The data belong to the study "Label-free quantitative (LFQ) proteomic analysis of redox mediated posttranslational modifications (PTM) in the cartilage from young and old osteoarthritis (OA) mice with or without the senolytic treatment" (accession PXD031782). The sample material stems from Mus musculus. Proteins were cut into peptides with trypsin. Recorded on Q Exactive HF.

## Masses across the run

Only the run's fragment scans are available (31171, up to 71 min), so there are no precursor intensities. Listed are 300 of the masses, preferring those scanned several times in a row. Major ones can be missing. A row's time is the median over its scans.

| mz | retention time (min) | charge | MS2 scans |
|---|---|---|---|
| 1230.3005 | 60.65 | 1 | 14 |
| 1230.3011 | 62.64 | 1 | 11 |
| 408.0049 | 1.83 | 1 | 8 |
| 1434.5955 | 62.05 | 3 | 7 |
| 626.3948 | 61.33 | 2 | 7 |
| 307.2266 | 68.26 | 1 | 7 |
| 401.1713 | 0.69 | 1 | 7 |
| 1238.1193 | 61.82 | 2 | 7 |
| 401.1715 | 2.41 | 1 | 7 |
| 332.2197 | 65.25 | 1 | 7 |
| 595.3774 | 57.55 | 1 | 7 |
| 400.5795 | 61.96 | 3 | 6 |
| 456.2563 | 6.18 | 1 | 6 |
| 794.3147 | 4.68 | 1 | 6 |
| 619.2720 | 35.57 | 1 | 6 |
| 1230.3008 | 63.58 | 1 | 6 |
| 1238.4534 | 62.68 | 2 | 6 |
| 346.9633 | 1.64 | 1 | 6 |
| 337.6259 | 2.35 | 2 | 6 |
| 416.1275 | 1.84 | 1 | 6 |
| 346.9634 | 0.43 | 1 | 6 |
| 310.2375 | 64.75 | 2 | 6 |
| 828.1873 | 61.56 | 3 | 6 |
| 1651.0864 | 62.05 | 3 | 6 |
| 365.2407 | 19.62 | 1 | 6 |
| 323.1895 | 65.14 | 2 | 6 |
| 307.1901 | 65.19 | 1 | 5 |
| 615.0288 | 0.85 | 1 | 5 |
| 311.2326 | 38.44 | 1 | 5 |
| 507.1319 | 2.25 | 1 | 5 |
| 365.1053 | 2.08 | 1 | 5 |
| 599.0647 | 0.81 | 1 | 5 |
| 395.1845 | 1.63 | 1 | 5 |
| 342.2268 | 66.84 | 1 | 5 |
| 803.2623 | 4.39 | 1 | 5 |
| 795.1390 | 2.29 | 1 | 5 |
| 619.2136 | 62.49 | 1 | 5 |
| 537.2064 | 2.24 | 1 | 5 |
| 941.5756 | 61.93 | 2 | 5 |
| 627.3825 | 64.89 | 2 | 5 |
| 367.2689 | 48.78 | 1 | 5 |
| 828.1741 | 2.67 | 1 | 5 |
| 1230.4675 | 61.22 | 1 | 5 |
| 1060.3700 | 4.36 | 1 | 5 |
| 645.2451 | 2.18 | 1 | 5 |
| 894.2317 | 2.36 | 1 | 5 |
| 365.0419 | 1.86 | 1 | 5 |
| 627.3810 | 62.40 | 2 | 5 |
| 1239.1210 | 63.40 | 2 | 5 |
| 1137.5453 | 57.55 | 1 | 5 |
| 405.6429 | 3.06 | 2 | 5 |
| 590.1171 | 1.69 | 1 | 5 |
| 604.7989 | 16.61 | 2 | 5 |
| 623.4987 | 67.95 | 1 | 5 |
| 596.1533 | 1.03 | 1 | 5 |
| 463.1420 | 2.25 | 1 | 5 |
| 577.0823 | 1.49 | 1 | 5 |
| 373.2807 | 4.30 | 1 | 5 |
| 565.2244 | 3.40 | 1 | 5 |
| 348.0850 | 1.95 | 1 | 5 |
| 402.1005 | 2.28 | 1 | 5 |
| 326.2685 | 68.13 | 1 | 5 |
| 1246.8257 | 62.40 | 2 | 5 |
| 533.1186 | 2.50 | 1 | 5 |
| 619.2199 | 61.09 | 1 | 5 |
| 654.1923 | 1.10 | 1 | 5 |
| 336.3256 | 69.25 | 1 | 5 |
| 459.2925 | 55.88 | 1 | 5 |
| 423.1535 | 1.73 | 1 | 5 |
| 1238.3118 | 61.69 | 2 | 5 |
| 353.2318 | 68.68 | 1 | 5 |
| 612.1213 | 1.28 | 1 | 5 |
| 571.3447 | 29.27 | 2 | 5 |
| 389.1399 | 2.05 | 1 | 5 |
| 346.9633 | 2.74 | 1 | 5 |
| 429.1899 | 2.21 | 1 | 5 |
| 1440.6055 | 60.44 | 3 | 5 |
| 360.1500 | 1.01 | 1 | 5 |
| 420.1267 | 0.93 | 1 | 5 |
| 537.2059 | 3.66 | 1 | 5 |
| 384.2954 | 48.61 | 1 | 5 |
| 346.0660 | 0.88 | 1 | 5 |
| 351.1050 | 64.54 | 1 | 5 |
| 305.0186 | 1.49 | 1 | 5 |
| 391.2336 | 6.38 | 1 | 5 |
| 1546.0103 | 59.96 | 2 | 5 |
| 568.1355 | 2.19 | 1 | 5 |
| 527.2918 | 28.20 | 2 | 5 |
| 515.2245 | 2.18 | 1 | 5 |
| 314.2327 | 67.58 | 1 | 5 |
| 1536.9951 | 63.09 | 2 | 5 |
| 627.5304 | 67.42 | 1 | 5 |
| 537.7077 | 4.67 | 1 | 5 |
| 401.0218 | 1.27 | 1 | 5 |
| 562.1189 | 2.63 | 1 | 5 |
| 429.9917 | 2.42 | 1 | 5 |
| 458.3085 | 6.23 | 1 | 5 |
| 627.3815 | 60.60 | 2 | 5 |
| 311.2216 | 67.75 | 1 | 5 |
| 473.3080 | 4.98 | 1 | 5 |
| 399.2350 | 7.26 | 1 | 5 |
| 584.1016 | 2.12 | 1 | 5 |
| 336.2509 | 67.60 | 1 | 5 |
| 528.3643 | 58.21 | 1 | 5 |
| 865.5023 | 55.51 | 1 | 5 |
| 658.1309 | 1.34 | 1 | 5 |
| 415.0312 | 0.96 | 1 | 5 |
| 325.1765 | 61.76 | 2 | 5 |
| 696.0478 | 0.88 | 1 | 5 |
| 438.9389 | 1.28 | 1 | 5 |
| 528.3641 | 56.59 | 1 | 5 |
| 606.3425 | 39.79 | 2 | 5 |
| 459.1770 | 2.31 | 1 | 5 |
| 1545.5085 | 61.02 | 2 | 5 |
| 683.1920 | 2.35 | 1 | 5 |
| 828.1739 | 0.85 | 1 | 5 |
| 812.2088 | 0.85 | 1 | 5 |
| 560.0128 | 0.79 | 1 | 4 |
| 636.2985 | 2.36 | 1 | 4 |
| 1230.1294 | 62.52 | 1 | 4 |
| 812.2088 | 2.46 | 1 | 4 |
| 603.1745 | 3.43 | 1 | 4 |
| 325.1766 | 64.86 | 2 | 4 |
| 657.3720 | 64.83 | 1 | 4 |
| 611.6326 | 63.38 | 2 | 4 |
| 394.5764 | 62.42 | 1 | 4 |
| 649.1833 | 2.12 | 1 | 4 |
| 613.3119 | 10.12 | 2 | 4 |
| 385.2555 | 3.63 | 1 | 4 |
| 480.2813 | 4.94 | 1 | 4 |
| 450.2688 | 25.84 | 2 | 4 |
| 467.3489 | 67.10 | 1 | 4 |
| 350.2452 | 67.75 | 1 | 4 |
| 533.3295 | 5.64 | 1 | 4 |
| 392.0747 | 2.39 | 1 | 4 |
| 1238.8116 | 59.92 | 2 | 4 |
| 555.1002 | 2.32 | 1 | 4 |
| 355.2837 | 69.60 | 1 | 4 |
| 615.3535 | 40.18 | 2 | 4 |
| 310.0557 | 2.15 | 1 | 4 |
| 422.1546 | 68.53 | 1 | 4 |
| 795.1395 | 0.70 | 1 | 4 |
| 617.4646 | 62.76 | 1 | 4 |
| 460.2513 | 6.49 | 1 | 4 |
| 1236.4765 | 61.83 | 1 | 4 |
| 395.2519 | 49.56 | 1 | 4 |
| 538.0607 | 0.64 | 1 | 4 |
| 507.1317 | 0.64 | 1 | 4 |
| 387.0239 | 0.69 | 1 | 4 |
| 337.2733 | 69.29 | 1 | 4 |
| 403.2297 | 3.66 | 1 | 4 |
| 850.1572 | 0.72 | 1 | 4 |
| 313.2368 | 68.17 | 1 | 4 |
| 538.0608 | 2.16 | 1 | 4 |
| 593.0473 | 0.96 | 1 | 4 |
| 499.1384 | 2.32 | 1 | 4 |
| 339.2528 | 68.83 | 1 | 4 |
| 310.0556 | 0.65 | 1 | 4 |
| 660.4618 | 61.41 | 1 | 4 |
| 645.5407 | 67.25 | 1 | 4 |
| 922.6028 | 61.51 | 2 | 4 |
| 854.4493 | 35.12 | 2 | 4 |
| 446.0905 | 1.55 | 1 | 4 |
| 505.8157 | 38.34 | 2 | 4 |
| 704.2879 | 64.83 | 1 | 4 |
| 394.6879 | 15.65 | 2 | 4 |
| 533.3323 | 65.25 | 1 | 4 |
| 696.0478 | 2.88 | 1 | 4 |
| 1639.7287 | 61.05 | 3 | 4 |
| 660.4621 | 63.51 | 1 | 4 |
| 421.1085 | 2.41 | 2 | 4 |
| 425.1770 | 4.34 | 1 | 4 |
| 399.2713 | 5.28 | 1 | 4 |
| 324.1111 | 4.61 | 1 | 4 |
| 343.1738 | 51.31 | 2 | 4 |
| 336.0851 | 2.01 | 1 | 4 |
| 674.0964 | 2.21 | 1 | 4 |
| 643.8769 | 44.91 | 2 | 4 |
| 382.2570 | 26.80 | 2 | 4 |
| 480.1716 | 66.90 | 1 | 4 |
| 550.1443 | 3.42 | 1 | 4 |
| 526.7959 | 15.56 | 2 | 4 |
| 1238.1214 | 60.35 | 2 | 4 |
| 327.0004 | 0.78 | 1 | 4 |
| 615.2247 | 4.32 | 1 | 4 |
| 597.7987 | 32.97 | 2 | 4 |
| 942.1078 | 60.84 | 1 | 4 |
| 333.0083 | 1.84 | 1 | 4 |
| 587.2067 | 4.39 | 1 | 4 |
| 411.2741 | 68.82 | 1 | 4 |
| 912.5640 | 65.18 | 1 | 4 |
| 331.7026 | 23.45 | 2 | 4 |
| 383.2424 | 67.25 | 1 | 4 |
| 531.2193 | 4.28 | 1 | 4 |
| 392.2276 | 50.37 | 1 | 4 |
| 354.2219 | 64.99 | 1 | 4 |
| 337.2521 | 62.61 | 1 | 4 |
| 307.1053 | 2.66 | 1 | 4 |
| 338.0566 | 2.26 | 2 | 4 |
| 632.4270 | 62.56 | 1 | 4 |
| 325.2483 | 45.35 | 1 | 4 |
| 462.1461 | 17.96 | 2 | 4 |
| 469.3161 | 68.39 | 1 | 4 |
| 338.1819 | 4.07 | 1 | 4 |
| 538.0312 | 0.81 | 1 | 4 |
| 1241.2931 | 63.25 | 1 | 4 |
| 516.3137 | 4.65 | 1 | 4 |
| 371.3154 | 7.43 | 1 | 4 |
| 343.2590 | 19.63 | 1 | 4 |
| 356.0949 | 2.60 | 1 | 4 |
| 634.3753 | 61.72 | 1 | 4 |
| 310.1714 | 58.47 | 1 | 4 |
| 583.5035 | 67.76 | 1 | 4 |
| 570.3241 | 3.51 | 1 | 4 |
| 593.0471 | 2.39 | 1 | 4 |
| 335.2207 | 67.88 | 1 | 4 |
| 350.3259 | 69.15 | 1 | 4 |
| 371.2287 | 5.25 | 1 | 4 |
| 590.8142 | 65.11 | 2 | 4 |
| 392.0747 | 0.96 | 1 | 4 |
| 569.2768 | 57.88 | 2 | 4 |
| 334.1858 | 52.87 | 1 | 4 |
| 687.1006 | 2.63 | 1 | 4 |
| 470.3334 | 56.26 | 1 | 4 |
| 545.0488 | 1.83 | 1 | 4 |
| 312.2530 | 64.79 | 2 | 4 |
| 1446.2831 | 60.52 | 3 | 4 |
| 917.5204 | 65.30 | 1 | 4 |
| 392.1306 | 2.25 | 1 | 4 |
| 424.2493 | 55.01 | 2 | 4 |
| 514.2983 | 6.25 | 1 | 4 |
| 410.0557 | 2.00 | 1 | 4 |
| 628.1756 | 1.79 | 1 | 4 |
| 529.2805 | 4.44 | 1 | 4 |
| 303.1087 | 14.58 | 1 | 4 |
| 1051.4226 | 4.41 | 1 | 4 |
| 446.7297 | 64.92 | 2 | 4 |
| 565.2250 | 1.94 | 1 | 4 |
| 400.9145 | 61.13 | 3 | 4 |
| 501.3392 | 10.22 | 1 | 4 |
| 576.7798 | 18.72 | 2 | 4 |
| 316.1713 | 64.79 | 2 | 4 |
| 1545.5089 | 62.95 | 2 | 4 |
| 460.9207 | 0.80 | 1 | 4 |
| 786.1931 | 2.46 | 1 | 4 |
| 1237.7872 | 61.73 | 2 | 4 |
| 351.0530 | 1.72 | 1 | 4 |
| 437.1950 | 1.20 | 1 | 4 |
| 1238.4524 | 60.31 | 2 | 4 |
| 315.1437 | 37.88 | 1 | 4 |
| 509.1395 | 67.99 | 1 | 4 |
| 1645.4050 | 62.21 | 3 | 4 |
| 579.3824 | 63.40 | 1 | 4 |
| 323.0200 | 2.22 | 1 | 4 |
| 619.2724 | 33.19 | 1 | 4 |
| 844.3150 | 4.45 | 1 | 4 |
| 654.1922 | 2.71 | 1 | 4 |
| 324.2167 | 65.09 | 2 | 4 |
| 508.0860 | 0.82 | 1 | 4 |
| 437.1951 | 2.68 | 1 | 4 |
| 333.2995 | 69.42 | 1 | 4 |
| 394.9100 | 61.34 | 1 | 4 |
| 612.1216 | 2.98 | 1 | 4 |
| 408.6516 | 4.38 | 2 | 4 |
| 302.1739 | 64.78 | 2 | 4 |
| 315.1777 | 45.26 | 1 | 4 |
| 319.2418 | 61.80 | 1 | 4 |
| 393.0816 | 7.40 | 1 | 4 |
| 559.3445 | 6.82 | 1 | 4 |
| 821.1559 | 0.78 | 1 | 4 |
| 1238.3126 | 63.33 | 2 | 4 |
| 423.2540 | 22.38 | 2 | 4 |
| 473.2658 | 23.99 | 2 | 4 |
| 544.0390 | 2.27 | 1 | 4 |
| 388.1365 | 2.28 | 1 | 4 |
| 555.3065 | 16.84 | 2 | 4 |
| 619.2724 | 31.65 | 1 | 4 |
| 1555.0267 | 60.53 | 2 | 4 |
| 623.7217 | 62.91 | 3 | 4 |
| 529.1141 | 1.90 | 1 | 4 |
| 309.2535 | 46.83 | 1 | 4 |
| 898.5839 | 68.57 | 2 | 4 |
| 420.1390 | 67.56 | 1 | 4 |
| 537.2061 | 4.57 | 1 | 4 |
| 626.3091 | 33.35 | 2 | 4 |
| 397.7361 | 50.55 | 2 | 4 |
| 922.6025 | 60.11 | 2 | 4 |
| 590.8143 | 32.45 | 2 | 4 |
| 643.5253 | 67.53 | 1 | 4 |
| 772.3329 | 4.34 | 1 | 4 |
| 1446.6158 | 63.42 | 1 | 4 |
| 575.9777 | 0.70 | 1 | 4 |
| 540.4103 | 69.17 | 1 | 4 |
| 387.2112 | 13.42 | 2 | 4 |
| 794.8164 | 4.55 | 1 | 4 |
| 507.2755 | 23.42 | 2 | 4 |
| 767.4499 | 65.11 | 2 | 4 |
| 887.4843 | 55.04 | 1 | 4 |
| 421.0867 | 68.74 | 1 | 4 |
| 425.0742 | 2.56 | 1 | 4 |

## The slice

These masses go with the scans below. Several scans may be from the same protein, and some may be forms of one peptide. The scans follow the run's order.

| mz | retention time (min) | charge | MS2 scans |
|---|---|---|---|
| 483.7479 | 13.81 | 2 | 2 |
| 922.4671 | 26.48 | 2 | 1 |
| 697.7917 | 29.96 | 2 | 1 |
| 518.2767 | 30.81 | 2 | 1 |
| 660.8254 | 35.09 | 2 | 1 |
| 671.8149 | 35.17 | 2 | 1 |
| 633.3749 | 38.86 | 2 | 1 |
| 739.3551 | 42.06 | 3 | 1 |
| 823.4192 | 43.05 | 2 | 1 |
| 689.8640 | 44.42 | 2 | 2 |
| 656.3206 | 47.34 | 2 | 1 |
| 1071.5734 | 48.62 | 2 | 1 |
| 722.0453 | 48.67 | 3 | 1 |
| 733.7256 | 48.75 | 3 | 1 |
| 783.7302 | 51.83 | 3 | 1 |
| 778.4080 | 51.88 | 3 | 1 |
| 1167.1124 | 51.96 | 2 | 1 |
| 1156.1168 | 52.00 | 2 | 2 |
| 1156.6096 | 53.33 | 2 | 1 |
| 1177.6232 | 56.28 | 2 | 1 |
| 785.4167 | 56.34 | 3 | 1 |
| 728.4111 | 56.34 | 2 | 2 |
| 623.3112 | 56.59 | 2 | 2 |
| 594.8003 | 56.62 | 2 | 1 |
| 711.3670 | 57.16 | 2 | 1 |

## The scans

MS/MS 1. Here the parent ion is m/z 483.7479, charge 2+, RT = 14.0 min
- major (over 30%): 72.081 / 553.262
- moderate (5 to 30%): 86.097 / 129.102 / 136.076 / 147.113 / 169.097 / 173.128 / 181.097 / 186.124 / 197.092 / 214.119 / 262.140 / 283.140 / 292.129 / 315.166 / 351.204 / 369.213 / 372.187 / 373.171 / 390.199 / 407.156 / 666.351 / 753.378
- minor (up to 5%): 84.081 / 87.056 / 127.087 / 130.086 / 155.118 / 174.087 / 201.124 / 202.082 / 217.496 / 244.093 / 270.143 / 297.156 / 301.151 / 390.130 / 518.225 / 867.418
Peptide call: VNSIYQDK [99%]
Protein: Aggrecan core protein (Acan, Q61282)
Fragment matches:
147.113,y1
262.140,y2
390.199,y3
553.262,y4
666.351,y5
753.378,y6
867.418,y7
214.119,b2
301.151,b3
129.102,y1-H2O
130.086,y1-NH3
372.187,y3-H2O
373.171,y3-NH3
197.092,b2-NH3
283.140,b3-H2O
186.124,a2
173.128,SI-CO internal
174.087,NS-CO internal
201.124,SI internal
202.082,NS internal
244.093,QD internal
292.129,YQ internal
297.156,NSI-H2O internal
315.166,NSI internal
407.156,YQD internal
72.081,immonium V
84.081,immonium K-NH3
86.097,immonium L/I
87.056,immonium N
136.076,immonium Y

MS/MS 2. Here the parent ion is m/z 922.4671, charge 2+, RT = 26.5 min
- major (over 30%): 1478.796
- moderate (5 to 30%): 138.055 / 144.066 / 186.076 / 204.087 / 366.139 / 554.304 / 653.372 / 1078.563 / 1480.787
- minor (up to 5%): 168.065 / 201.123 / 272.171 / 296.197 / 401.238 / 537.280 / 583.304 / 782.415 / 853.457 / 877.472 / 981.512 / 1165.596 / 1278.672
Peptide call: VTISPGAAEVPGQPR plus O-linked sugar of composition HexNAc1Hex1 (+365.132 Da), site not determined [90%]
Protein: Aggrecan core protein (Acan, Q61282)
Fragment matches:
272.171,y2
554.304,y5
653.372,y6
782.415,y7
853.457,y8
981.512,y10
1078.563,y11
1165.596,y12
583.304,y12^2+
1278.672,y13
201.123,b2
401.238,b4
537.280,y5-NH3
296.197,b3-H2O
138.055,oxonium HexNAc fragment
144.066,oxonium HexNAc fragment
168.065,oxonium HexNAc-2H2O
186.076,oxonium HexNAc-H2O
204.087,oxonium HexNAc
366.139,oxonium HexHexNAc
1478.796,Y0

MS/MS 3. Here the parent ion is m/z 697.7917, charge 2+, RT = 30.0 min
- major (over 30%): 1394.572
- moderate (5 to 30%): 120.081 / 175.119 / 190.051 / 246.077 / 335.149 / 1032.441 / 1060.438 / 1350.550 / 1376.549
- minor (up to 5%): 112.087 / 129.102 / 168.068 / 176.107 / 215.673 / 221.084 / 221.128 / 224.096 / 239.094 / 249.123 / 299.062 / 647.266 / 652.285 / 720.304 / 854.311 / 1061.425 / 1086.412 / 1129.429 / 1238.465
Peptide call: FTFQEAANEC[Carbamidomethyl]R plus a sodium ion in place of a proton (+21.982 Da), site not determined [40%]
Protein: Aggrecan core protein (Acan, Q61282), if the peptide is right
Fragment matches:
175.119,y1
335.149,y2
720.304,y6
249.123,b2
1060.438,b9
854.311,y7-NH3
1129.429,y9-NH3
221.128,a2
1032.441,a9
1394.572,parent
112.087,immonium R-NH3
120.081,immonium F

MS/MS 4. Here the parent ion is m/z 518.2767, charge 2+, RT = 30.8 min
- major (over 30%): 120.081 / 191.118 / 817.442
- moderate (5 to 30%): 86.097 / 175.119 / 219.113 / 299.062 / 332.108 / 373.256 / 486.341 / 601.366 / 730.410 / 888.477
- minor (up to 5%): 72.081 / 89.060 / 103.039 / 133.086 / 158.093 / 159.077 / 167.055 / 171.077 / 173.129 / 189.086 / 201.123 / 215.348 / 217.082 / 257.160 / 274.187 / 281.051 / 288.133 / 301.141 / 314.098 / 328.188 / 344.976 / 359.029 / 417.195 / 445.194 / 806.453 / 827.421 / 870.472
Peptide call: FASEDLVVR [99%]
Protein: Aggrecan core protein (Acan, Q61282)
Fragment matches:
175.119,y1
274.187,y2
373.256,y3
486.341,y4
601.366,y5
730.410,y6
817.442,y7
888.477,y8
219.113,b2
158.093,y1-NH3
257.160,y2-NH3
870.472,y8-H2O
288.133,b3-H2O
191.118,a2
159.077,AS internal
189.086,SE-CO internal
217.082,SE internal
314.098,SED-H2O internal
328.188,DLV internal
332.108,SED internal
445.194,SEDL internal
72.081,immonium V
86.097,immonium L/I
120.081,immonium F

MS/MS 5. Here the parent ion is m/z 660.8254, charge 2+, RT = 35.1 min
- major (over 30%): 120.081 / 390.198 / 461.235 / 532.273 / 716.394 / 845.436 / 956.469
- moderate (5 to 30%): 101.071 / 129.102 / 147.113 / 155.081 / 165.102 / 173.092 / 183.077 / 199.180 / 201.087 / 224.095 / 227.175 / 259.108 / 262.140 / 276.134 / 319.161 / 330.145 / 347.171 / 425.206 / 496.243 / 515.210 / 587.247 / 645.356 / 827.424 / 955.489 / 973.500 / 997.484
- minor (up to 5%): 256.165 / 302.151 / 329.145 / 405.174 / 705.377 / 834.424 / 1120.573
Peptide call: EAFQEALAAAGDK [99%]
Protein: Thioredoxin (Txn, P10639)
Fragment matches:
147.113,y1
262.140,y2
319.161,y3
390.198,y4
461.235,y5
532.273,y6
645.356,y7
716.394,y8
845.436,y9
973.500,y10
1120.573,y11
201.087,b2
129.102,y1-H2O
827.424,y9-H2O
955.489,y10-H2O
956.469,y10-NH3
183.077,b2-H2O
330.145,b3-H2O
587.247,b5-H2O
173.092,a2
256.165,ALA internal
276.134,FQ internal
329.145,QEA internal
347.171,AFQ internal
405.174,FQE internal
101.071,immonium Q
120.081,immonium F

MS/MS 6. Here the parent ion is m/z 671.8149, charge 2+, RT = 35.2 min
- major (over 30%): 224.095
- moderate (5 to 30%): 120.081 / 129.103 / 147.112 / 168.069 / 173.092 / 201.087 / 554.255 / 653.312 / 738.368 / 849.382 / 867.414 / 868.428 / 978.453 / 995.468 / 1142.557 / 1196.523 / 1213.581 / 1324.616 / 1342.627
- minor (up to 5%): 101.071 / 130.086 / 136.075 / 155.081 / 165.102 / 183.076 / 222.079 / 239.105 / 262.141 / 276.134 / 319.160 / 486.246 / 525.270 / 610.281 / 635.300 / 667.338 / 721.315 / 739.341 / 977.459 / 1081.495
Peptide call: no reliable match

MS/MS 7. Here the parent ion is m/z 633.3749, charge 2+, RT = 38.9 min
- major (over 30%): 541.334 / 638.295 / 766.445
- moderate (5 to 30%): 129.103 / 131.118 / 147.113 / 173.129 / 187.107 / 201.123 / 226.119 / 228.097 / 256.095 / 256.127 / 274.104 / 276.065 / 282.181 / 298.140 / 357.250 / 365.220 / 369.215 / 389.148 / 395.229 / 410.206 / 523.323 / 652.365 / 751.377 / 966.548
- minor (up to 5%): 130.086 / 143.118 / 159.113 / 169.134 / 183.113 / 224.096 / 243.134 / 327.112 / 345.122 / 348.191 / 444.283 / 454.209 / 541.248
Peptide call: LSVSIPQPSPLK [99%]
Protein: Aggrecan core protein (Acan, Q61282)
Fragment matches:
147.113,y1
357.250,y3
444.283,y4
541.334,y5
766.445,y7
201.123,b2
129.103,y1-H2O
130.086,y1-NH3
523.323,y5-H2O
652.365,y6-NH3
183.113,b2-H2O
282.181,b3-H2O
369.215,b4-H2O
173.129,a2
159.113,SV-CO internal
187.107,SV internal
226.119,PQ internal
395.229,PSPL internal
410.206,PQPS internal

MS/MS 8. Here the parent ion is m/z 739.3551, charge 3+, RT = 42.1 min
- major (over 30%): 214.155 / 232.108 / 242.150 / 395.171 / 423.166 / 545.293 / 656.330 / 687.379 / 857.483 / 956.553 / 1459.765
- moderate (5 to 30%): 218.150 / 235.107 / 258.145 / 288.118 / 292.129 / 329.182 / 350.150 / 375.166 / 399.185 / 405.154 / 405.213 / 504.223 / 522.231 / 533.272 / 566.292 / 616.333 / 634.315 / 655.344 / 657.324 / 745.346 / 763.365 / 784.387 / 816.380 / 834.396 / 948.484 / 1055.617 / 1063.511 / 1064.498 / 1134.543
Peptide call: [Carbamidomethyl]-ALYQTEAFTADFQQPTEAK [75%]
Protein: Serine (or cysteine) peptidase inhibitor, clade A, member 3K (Serpina3k, A0A0R4J0I1), if the peptide is right
Fragment matches:
218.150,y2
545.293,y5
948.484,y8
1063.511,y9
1134.543,y10
242.150,b2
405.213,b3
533.272,b4
634.315,b5
763.365,b6
834.396,b7
329.182,y3-H2O
655.344,y6-H2O
656.330,y6-NH3
784.387,y7-NH3
745.346,b6-H2O
1064.498,b9-H2O
214.155,a2
288.118,TAD internal
292.129,YQ internal
399.185,PTEA internal

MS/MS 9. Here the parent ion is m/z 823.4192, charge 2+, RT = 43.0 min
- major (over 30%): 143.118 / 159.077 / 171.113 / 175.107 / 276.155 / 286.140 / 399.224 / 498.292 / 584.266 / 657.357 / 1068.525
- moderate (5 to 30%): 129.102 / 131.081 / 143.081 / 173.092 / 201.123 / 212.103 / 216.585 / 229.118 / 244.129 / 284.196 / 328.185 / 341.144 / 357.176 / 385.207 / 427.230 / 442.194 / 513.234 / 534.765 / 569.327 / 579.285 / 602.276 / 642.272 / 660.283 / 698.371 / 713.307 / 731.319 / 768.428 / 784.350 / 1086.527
Peptide call: AVLDVAETGTEAAAATGV [99%]
Protein: Serine (or cysteine) peptidase inhibitor, clade A, member 3K (Serpina3k, A0A0R4J0I1) (or a close relative)
Fragment matches:
175.107,y2
276.155,y3
171.113,b2
284.196,b3
399.224,b4
498.292,b5
569.327,b6
698.371,b7
1086.527,b11
1068.525,b11-H2O
143.118,a2
131.081,TG-CO internal
143.081,AA internal
159.077,TG internal
173.092,AT internal
201.123,LD-CO internal
229.118,LD internal
244.129,AAT internal
286.140,DVA internal
328.185,VLD internal

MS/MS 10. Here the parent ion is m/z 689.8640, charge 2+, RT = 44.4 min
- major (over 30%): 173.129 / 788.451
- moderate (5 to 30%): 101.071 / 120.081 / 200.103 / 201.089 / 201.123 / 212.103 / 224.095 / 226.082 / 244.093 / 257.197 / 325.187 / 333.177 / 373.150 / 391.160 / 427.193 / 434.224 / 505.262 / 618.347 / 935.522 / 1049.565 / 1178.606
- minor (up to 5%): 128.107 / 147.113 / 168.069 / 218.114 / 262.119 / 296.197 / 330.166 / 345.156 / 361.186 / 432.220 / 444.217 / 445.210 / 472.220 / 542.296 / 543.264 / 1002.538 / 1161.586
Peptide call: TVENFVALATGEK [99%]
Protein: Peptidyl-prolyl cis-trans isomerase C (Ppic, P30412)
Fragment matches:
147.113,y1
333.177,y3
434.224,y4
505.262,y5
618.347,y6
788.451,y8
935.522,y9
1049.565,y10
1178.606,y11
201.123,b2
330.166,b3
1161.586,y11-NH3
173.129,a2
226.082,EN-H2O internal
244.093,EN internal
262.119,NF internal
361.186,NFV internal
373.150,ENF-H2O internal
391.160,ENF internal
120.081,immonium F

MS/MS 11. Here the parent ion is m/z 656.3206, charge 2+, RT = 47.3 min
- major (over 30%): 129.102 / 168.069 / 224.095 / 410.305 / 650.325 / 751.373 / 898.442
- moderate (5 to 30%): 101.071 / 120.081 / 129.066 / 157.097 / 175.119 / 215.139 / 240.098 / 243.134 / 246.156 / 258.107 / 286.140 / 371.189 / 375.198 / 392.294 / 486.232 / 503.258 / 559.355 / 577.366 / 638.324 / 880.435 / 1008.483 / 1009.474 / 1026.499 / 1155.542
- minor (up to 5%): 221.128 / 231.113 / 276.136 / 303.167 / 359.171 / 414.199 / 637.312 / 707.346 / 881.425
Peptide call: [Carbamyl]-LEQFTFQEAR [85%]
Protein: Aggrecan core protein (Acan, Q61282)
Fragment matches:
175.119,y1
246.156,y2
375.198,y3
503.258,y4
650.325,y5
751.373,y6
898.442,y7
1026.499,y8
1155.542,y9
157.097,b1
286.140,b2
414.199,b3
486.232,y4-NH3
880.435,y7-H2O
1008.483,y8-H2O
1009.474,y8-NH3
129.102,a1
240.098,EQ-H2O internal
258.107,EQ internal
276.136,QF internal
101.071,immonium Q
120.081,immonium F

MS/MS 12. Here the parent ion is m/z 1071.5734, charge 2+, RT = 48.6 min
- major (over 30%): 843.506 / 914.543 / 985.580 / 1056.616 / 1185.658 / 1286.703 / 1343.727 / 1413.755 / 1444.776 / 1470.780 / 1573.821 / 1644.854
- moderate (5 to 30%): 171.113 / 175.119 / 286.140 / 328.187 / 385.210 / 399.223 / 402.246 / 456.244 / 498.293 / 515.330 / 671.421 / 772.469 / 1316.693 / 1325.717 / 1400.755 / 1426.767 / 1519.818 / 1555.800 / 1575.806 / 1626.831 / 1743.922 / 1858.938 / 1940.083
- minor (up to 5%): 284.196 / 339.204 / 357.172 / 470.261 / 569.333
Compared with scan 9, this peptide measures about 496.31 Da heavier. Shared peaks include that scan's b2, b3, b4, b5 and b6. Shifted by that mass: scan 9's y2 to 671.421 (y7 here), y3 to 772.469 (y8 here).
Peptide call: AVLDVAETGTEAAAATGVIGGIR [99%]
Protein: Serine (or cysteine) peptidase inhibitor, clade A, member 3K (Serpina3k, A0A0R4J0I1)
Fragment matches:
175.119,y1
402.246,y4
515.330,y5
671.421,y7
772.469,y8
843.506,y9
914.543,y10
985.580,y11
1056.616,y12
1185.658,y13
1286.703,y14
1343.727,y15
1444.776,y16
1573.821,y17
1644.854,y18
1743.922,y19
1858.938,y20
171.113,b2
284.196,b3
399.223,b4
498.293,b5
569.333,b6
1325.717,y15-H2O
1426.767,y16-H2O
1555.800,y17-H2O
1626.831,y18-H2O
286.140,DVA internal
328.187,VLD internal

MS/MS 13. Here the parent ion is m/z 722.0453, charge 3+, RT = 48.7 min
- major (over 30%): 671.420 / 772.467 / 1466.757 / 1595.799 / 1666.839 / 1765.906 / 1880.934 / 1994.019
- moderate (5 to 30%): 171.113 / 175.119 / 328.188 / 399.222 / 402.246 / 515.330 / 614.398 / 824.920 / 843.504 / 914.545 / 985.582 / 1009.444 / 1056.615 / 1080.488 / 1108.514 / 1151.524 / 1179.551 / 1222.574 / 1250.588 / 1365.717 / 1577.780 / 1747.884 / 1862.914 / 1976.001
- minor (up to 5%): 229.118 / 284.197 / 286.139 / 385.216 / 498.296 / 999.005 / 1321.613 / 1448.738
Compared with scan 12, this peptide measures about 21.98 Da heavier. Shared peaks include that scan's y4, y5, y7, y8, y9, y10, y11 and y12. Moved by the same mass: that scan's y15 to 1365.717, y16 to 1466.757, y17 to 1595.799, y18 to 1666.839, y19 to 1765.906.
Peptide call: AVLDVAETGTEAAAATGVIGGIR, carrying a sodium ion in place of a proton (+21.982 Da) at an undetermined site [90%]
Protein: Serine (or cysteine) peptidase inhibitor, clade A, member 3K (Serpina3k, A0A0R4J0I1)
Fragment matches:
175.119,y1
402.246,y4
515.330,y5
614.398,y6
671.420,y7
772.467,y8
843.504,y9
914.545,y10
985.582,y11
1056.615,y12
1365.717,y15
1466.757,y16
1595.799,y17
1666.839,y18
1765.906,y19
1880.934,y20
1994.019,y21
171.113,b2
284.197,b3
399.222,b4
498.296,b5
1108.514,b11
1179.551,b12
1250.588,b13
1321.613,b14
385.216,y4-NH3
1448.738,y16-H2O
1577.780,y17-H2O
824.920,y18-H2O^2+
1747.884,y19-H2O
1862.914,y20-H2O
1976.001,y21-H2O
229.118,LD internal
286.139,DVA internal
328.188,VLD internal

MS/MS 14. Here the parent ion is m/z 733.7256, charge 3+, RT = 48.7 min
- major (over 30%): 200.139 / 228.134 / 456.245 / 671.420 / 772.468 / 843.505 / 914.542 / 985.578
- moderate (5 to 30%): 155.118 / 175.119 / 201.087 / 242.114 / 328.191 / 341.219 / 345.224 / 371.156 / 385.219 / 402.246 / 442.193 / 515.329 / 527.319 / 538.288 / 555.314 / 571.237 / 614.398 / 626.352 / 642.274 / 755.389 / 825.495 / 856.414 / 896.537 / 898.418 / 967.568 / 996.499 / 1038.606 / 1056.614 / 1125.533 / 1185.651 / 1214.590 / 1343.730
Against scan 12, the neutral mass is about 57.02 Da heavier. Shared peaks include scan 12's y7, y8, y9, y10, y11, y12, y13 and y15. Shifted by that mass: that scan's b2 to 228.134, b3 to 341.219, b4 to 456.245, b5 to 555.314, b6 to 626.352.
Peptide call: [Carbamidomethyl]-AVLDVAETGTEAAAATGVIGGIR [70%]
Protein: Serine (or cysteine) peptidase inhibitor, clade A, member 3K (Serpina3k, A0A0R4J0I1), if the peptide is right
Fragment matches:
175.119,y1
345.224,y3
402.246,y4
515.329,y5
614.398,y6
671.420,y7
772.468,y8
843.505,y9
914.542,y10
985.578,y11
1056.614,y12
1185.651,y13
1343.730,y15
228.134,b2
341.219,b3
456.245,b4
555.314,b5
626.352,b6
755.389,b7
1214.590,b12
385.219,y4-NH3
825.495,y9-H2O
896.537,y10-H2O
967.568,y11-H2O
1038.606,y12-H2O
996.499,b10-H2O
1125.533,b11-H2O
200.139,a2
527.319,a5
201.087,AE internal

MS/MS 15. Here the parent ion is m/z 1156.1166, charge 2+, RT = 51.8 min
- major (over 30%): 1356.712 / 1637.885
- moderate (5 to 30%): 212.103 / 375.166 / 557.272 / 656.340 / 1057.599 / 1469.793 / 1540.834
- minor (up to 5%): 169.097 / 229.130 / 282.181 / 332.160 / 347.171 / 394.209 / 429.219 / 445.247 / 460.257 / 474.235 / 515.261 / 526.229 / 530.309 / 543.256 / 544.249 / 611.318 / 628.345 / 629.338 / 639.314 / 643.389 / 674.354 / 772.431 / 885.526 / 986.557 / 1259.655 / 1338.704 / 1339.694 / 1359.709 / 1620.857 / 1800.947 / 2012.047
Peptide call: VSLPNYPAIPSDATLEIQNLR [99%]
Protein: Aggrecan core protein (Acan, Q61282)
Fragment matches:
530.309,y4
643.389,y5
772.431,y6
986.557,y8
1057.599,y9
1259.655,y11
1356.712,y12
1469.793,y13
1540.834,y14
1637.885,y15
1800.947,y16
2012.047,y18
674.354,b6
1338.704,y12-H2O
1339.694,y12-NH3
1620.857,y15-NH3
169.097,b2-H2O
282.181,b3-H2O
656.340,b6-H2O
212.103,PN internal
332.160,YPA internal
375.166,PNY internal
445.247,YPAI internal
543.256,PNYPA internal

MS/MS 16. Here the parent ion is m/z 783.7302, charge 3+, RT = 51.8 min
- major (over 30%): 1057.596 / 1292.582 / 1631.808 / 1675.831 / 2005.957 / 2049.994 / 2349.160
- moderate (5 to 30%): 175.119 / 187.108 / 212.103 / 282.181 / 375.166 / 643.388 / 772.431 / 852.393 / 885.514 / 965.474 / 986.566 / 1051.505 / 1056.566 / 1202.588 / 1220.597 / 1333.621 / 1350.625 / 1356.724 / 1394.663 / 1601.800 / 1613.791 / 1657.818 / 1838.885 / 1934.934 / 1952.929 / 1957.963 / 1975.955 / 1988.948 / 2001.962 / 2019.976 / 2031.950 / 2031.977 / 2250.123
Relative to scan 15, the neutral mass is about 37.95 Da heavier. Recurring here: scan 15's y5, y6, y8 and y9. Moved by the same mass: that scan's y12 to 1394.663, y15 to 1675.831, y16 to 1838.885, y18 to 2049.994.
Peptide call: VSLPNYPAIPSDATLEIQNLR, carrying a calcium ion in place of two protons (+37.947 Da) at an undetermined site [90%]
Protein: Aggrecan core protein (Acan, Q61282)
Fragment matches:
175.119,y1
643.388,y5
772.431,y6
885.514,y7
986.566,y8
1057.596,y9
1394.663,y12
1675.831,y15
1838.885,y16
1952.929,y17
2049.994,y18
2250.123,y20
187.108,b2
1292.582,b12
1657.818,y15-H2O
1934.934,y17-H2O
2031.977,y18-H2O
282.181,b3-H2O
212.103,PN internal
375.166,PNY internal

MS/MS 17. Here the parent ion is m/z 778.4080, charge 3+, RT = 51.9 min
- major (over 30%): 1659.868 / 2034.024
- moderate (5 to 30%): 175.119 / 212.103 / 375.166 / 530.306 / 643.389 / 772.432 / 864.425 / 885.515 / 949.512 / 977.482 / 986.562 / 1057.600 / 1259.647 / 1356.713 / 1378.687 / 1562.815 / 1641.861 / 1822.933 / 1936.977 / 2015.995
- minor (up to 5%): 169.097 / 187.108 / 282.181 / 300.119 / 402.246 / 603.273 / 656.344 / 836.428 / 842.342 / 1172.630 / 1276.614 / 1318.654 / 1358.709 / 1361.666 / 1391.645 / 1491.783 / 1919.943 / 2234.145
Peptide call: no peptide assigned

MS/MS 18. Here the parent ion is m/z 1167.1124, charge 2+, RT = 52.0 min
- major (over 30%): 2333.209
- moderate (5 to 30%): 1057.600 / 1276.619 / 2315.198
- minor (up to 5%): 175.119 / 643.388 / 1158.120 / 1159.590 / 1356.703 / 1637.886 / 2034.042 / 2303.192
Peptide call: unassigned

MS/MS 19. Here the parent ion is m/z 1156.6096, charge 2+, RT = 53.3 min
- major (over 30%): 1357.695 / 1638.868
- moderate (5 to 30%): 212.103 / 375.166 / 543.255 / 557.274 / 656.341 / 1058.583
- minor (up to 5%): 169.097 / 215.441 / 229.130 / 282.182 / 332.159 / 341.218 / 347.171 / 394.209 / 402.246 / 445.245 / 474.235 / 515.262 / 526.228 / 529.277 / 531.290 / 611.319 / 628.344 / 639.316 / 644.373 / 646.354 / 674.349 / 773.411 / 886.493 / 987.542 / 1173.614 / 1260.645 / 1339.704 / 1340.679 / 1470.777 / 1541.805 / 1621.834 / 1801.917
Relative to scan 15, the neutral mass is about 0.99 Da heavier. Shared peaks include that scan's b6. Shifted by that mass: that scan's y4 to 531.290, y5 to 644.373, y6 to 773.411, y8 to 987.542, y9 to 1058.583.
Peptide call: VSLPNYPAIPSDATLEIQ[Deamidated]NLR [95%]
Protein: Aggrecan core protein (Acan, Q61282)
Fragment matches:
402.246,y3
531.290,y4
644.373,y5
773.411,y6
886.493,y7
987.542,y8
1058.583,y9
1173.614,y10
1260.645,y11
1357.695,y12
1470.777,y13
1541.805,y14
1638.868,y15
1801.917,y16
674.349,b6
1339.704,y12-H2O
1340.679,y12-NH3
1621.834,y15-NH3
169.097,b2-H2O
282.182,b3-H2O
656.341,b6-H2O
646.354,a6
212.103,PN internal
332.159,YPA internal
375.166,PNY internal
445.245,YPAI internal
543.255,PNYPA internal

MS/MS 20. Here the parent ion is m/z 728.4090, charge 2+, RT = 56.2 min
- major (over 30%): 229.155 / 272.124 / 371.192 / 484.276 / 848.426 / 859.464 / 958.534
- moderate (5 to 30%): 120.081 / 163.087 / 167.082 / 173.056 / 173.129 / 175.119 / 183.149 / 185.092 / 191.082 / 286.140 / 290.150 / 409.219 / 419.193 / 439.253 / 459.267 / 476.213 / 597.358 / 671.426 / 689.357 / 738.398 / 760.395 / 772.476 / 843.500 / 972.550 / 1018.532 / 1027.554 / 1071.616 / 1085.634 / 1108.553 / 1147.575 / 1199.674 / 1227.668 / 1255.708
Peptide call: [Carbamyl]-EVVLLVATEGQVR [90%]
Protein: Aggrecan core protein (Acan, Q61282)
Fragment matches:
175.119,y1
459.267,y4
689.357,y6
760.395,y7
859.464,y8
972.550,y9
1085.634,y10
173.056,b1
272.124,b2
371.192,b3
484.276,b4
597.358,b5

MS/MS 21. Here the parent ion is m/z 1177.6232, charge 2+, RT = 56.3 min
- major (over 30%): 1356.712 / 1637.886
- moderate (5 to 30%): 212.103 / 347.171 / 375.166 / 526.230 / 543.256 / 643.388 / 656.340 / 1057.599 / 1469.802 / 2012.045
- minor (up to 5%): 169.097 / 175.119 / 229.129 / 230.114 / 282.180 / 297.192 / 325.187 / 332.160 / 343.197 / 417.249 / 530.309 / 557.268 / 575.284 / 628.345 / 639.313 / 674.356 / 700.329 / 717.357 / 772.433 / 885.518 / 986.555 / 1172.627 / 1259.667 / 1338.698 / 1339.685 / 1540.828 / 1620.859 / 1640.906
Relative to scan 15, the neutral mass is about 43.01 Da heavier. Recurring here: scan 15's y8, y9, y11, y12, y13, y14, y15 and y18. Shifted by that mass: that scan's b6 to 717.357.
Peptide call: [Carbamyl]-VSLPNYPAIPSDATLEIQNLR [85%]
Protein: Aggrecan core protein (Acan, Q61282)
Fragment matches:
175.119,y1
530.309,y4
643.388,y5
772.433,y6
885.518,y7
986.555,y8
1057.599,y9
1172.627,y10
1259.667,y11
1356.712,y12
1469.802,y13
1540.828,y14
1637.886,y15
2012.045,y18
230.114,b2
343.197,b3
717.357,b6
1338.698,y12-H2O
1339.685,y12-NH3
1620.859,y15-NH3
212.103,b2-H2O
325.187,b3-H2O
700.329,b6-NH3
169.097,PA internal
282.180,PAI internal
332.160,YPA internal
375.166,PNY internal
543.256,PNYPA internal
656.340,PNYPAI internal

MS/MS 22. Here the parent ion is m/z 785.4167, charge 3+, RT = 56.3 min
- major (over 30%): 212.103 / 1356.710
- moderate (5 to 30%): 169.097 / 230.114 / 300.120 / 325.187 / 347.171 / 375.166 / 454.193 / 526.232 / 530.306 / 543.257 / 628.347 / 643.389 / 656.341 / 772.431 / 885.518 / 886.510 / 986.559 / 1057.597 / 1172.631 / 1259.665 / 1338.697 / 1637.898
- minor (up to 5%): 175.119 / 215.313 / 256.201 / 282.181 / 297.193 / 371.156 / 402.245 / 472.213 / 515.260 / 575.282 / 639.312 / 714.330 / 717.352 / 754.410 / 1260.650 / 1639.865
Same neutral mass as scan 21, at another charge and at about the same time. The peaks in common include scan 21's y6, y7, y8, y9, y10, y11, y12 and y15.
Peptide call: [Carbamyl]-VSLPNYPAIPSDATLEIQNLR [90%]
Protein: Aggrecan core protein (Acan, Q61282)
Fragment matches:
175.119,y1
402.245,y3
530.306,y4
643.389,y5
772.431,y6
885.518,y7
986.559,y8
1057.597,y9
1172.631,y10
1259.665,y11
1356.710,y12
1637.898,y15
230.114,b2
717.352,b6
754.410,y6-H2O
1338.697,y12-H2O
212.103,b2-H2O
325.187,b3-H2O
169.097,PA internal
282.181,PAI internal
300.120,PSD internal
371.156,PSDA internal
375.166,PNY internal
543.257,PNYPA internal
656.341,PNYPAI internal

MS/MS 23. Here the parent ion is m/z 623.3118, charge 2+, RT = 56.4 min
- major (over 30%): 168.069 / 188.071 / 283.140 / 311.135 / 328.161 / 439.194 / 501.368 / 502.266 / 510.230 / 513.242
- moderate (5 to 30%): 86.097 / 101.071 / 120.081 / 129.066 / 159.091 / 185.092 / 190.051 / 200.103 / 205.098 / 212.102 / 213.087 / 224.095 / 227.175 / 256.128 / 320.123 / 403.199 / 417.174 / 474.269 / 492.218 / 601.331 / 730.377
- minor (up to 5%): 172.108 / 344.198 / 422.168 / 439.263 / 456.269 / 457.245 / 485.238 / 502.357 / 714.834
Peptide call: [Carbamidomethyl]-TPFVVEVPDW [70%]
Protein: Peptidyl-prolyl cis-trans isomerase C (Ppic, P30412), if the peptide is right
Fragment matches:
205.098,y1
320.123,y2
417.174,y3
256.128,b2
403.199,b3
502.266,b4
601.331,b5
730.377,b6
474.269,a4
344.198,PFV internal
120.081,immonium F
159.091,immonium W

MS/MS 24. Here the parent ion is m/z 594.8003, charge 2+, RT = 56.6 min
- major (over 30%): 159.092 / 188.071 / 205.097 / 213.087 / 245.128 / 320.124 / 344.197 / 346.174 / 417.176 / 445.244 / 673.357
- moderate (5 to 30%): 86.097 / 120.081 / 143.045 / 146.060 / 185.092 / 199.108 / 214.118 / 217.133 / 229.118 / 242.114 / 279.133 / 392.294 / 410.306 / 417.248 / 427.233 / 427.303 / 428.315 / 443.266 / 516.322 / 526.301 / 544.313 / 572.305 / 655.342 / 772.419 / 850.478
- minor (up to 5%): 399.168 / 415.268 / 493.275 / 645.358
Peptide call: TPFVVEVPDW [99%]
Protein: Peptidyl-prolyl cis-trans isomerase C (Ppic, P30412)
Fragment matches:
205.097,y1
320.124,y2
417.176,y3
199.108,b2
346.174,b3
445.244,b4
544.313,b5
673.357,b6
772.419,b7
399.168,y3-H2O
427.233,b4-H2O
526.301,b5-H2O
655.342,b6-H2O
417.248,a4
645.358,a6
185.092,PD-CO internal
213.087,PD internal
217.133,PF-CO internal
229.118,VE internal
245.128,PF internal
344.197,PFV internal
443.266,PFVV internal
572.305,PFVVE internal
120.081,immonium F
159.092,immonium W

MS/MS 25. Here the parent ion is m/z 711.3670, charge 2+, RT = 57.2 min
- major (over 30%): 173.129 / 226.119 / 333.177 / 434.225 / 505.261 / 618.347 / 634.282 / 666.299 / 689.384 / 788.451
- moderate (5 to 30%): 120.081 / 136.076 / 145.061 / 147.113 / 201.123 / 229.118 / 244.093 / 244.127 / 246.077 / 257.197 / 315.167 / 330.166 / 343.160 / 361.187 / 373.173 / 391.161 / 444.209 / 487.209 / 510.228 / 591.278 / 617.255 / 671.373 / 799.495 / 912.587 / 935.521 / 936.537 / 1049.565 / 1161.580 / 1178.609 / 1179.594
Against scan 10, the neutral mass is about 43.01 Da heavier. Recurring here: scan 10's y3, y4, y5, y6, y8, y9, y10 and y11. Moved by the same mass: that scan's b2 to 244.127, b3 to 373.173.
Peptide call: [Carbamyl]-TVENFVALATGEK [90%]
Protein: Peptidyl-prolyl cis-trans isomerase C (Ppic, P30412)
Fragment matches:
147.113,y1
333.177,y3
434.225,y4
505.261,y5
618.347,y6
689.384,y7
788.451,y8
935.521,y9
1049.565,y10
1178.609,y11
145.061,b1
244.127,b2
373.173,b3
487.209,b4
634.282,b5
315.167,y3-H2O
671.373,y7-H2O
1161.580,y11-NH3
226.119,b2-H2O
617.255,b5-NH3
201.123,VE-CO internal
229.118,VE internal
244.093,EN internal
343.160,VEN internal
361.187,NFV internal
391.161,ENF internal
120.081,immonium F

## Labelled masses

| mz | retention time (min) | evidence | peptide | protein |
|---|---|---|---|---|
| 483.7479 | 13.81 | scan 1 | VNSIYQDK | Acan |
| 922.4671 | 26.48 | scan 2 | VTISPGAAEVPGQPR plus O-linked sugar of composition HexNAc1Hex1 (+365.132 Da), site not determined | Acan |
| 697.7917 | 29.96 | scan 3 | FTFQEAANEC[Carbamidomethyl]R and a sodium ion in place of a proton (+21.982 Da), position not fixed by the fragments (only a guess) | Acan, if the peptide is right |
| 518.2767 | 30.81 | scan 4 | FASEDLVVR | Acan |
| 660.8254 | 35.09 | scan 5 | EAFQEALAAAGDK | Txn |
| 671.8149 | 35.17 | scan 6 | unlabelled | - |
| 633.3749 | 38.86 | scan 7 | LSVSIPQPSPLK | Acan |
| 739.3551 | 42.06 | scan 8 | [Carbamidomethyl]-ALYQTEAFTADFQQPTEAK (uncertain) | Serpina3k, if the peptide is right |
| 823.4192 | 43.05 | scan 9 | AVLDVAETGTEAAAATGV | Serpina3k (or a close relative) |
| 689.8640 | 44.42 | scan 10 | TVENFVALATGEK | Ppic |
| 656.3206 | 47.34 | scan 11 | [Carbamyl]-LEQFTFQEAR | Acan |
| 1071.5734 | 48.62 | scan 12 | AVLDVAETGTEAAAATGVIGGIR | Serpina3k |
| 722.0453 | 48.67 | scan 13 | AVLDVAETGTEAAAATGVIGGIR and a sodium ion in place of a proton (+21.982 Da), position not fixed by the fragments | Serpina3k |
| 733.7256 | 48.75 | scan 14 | [Carbamidomethyl]-AVLDVAETGTEAAAATGVIGGIR (uncertain) | Serpina3k, if the peptide is right |
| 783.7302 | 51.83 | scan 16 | VSLPNYPAIPSDATLEIQNLR, carrying a calcium ion in place of two protons (+37.947 Da) at an undetermined site | Acan |
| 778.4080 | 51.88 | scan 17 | unlabelled | - |
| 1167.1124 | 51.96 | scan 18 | unlabelled | - |
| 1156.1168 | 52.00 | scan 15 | VSLPNYPAIPSDATLEIQNLR | Acan |
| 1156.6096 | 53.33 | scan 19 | VSLPNYPAIPSDATLEIQ[Deamidated]NLR | Acan |
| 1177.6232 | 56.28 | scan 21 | [Carbamyl]-VSLPNYPAIPSDATLEIQNLR | Acan |
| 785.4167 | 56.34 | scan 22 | [Carbamyl]-VSLPNYPAIPSDATLEIQNLR | Acan |
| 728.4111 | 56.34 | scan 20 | [Carbamyl]-EVVLLVATEGQVR | Acan |
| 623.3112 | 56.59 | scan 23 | [Carbamidomethyl]-TPFVVEVPDW (uncertain) | Ppic, if the peptide is right |
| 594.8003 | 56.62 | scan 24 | TPFVVEVPDW | Ppic |
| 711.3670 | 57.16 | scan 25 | [Carbamyl]-TVENFVALATGEK | Ppic |

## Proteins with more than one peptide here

- Scans 1, 2, 4, 7, 11, 15, 16, 19, 20, 21 and 22: 7 peptides of Aggrecan core protein (Acan, Q61282). These scans cover residues 29-40, 83-124, 459-482 and 595-604 of its 2132 residues. Scan 3 may belong here too.
- Scans 9, 12 and 13: 2 peptides of Serine (or cysteine) peptidase inhibitor, clade A, member 3K (Serpina3k, A0A0R4J0I1). These scans cover residues 361-383 of its 418 residues. 1 of the peptides could also come from a close relative. Scans 8 and 14 may belong here too.
- Scans 10, 24 and 25: 2 peptides of Peptidyl-prolyl cis-trans isomerase C (Ppic, P30412). These scans cover residues 66-78 and 203-212 of its 212 residues. Scan 23 may belong here too.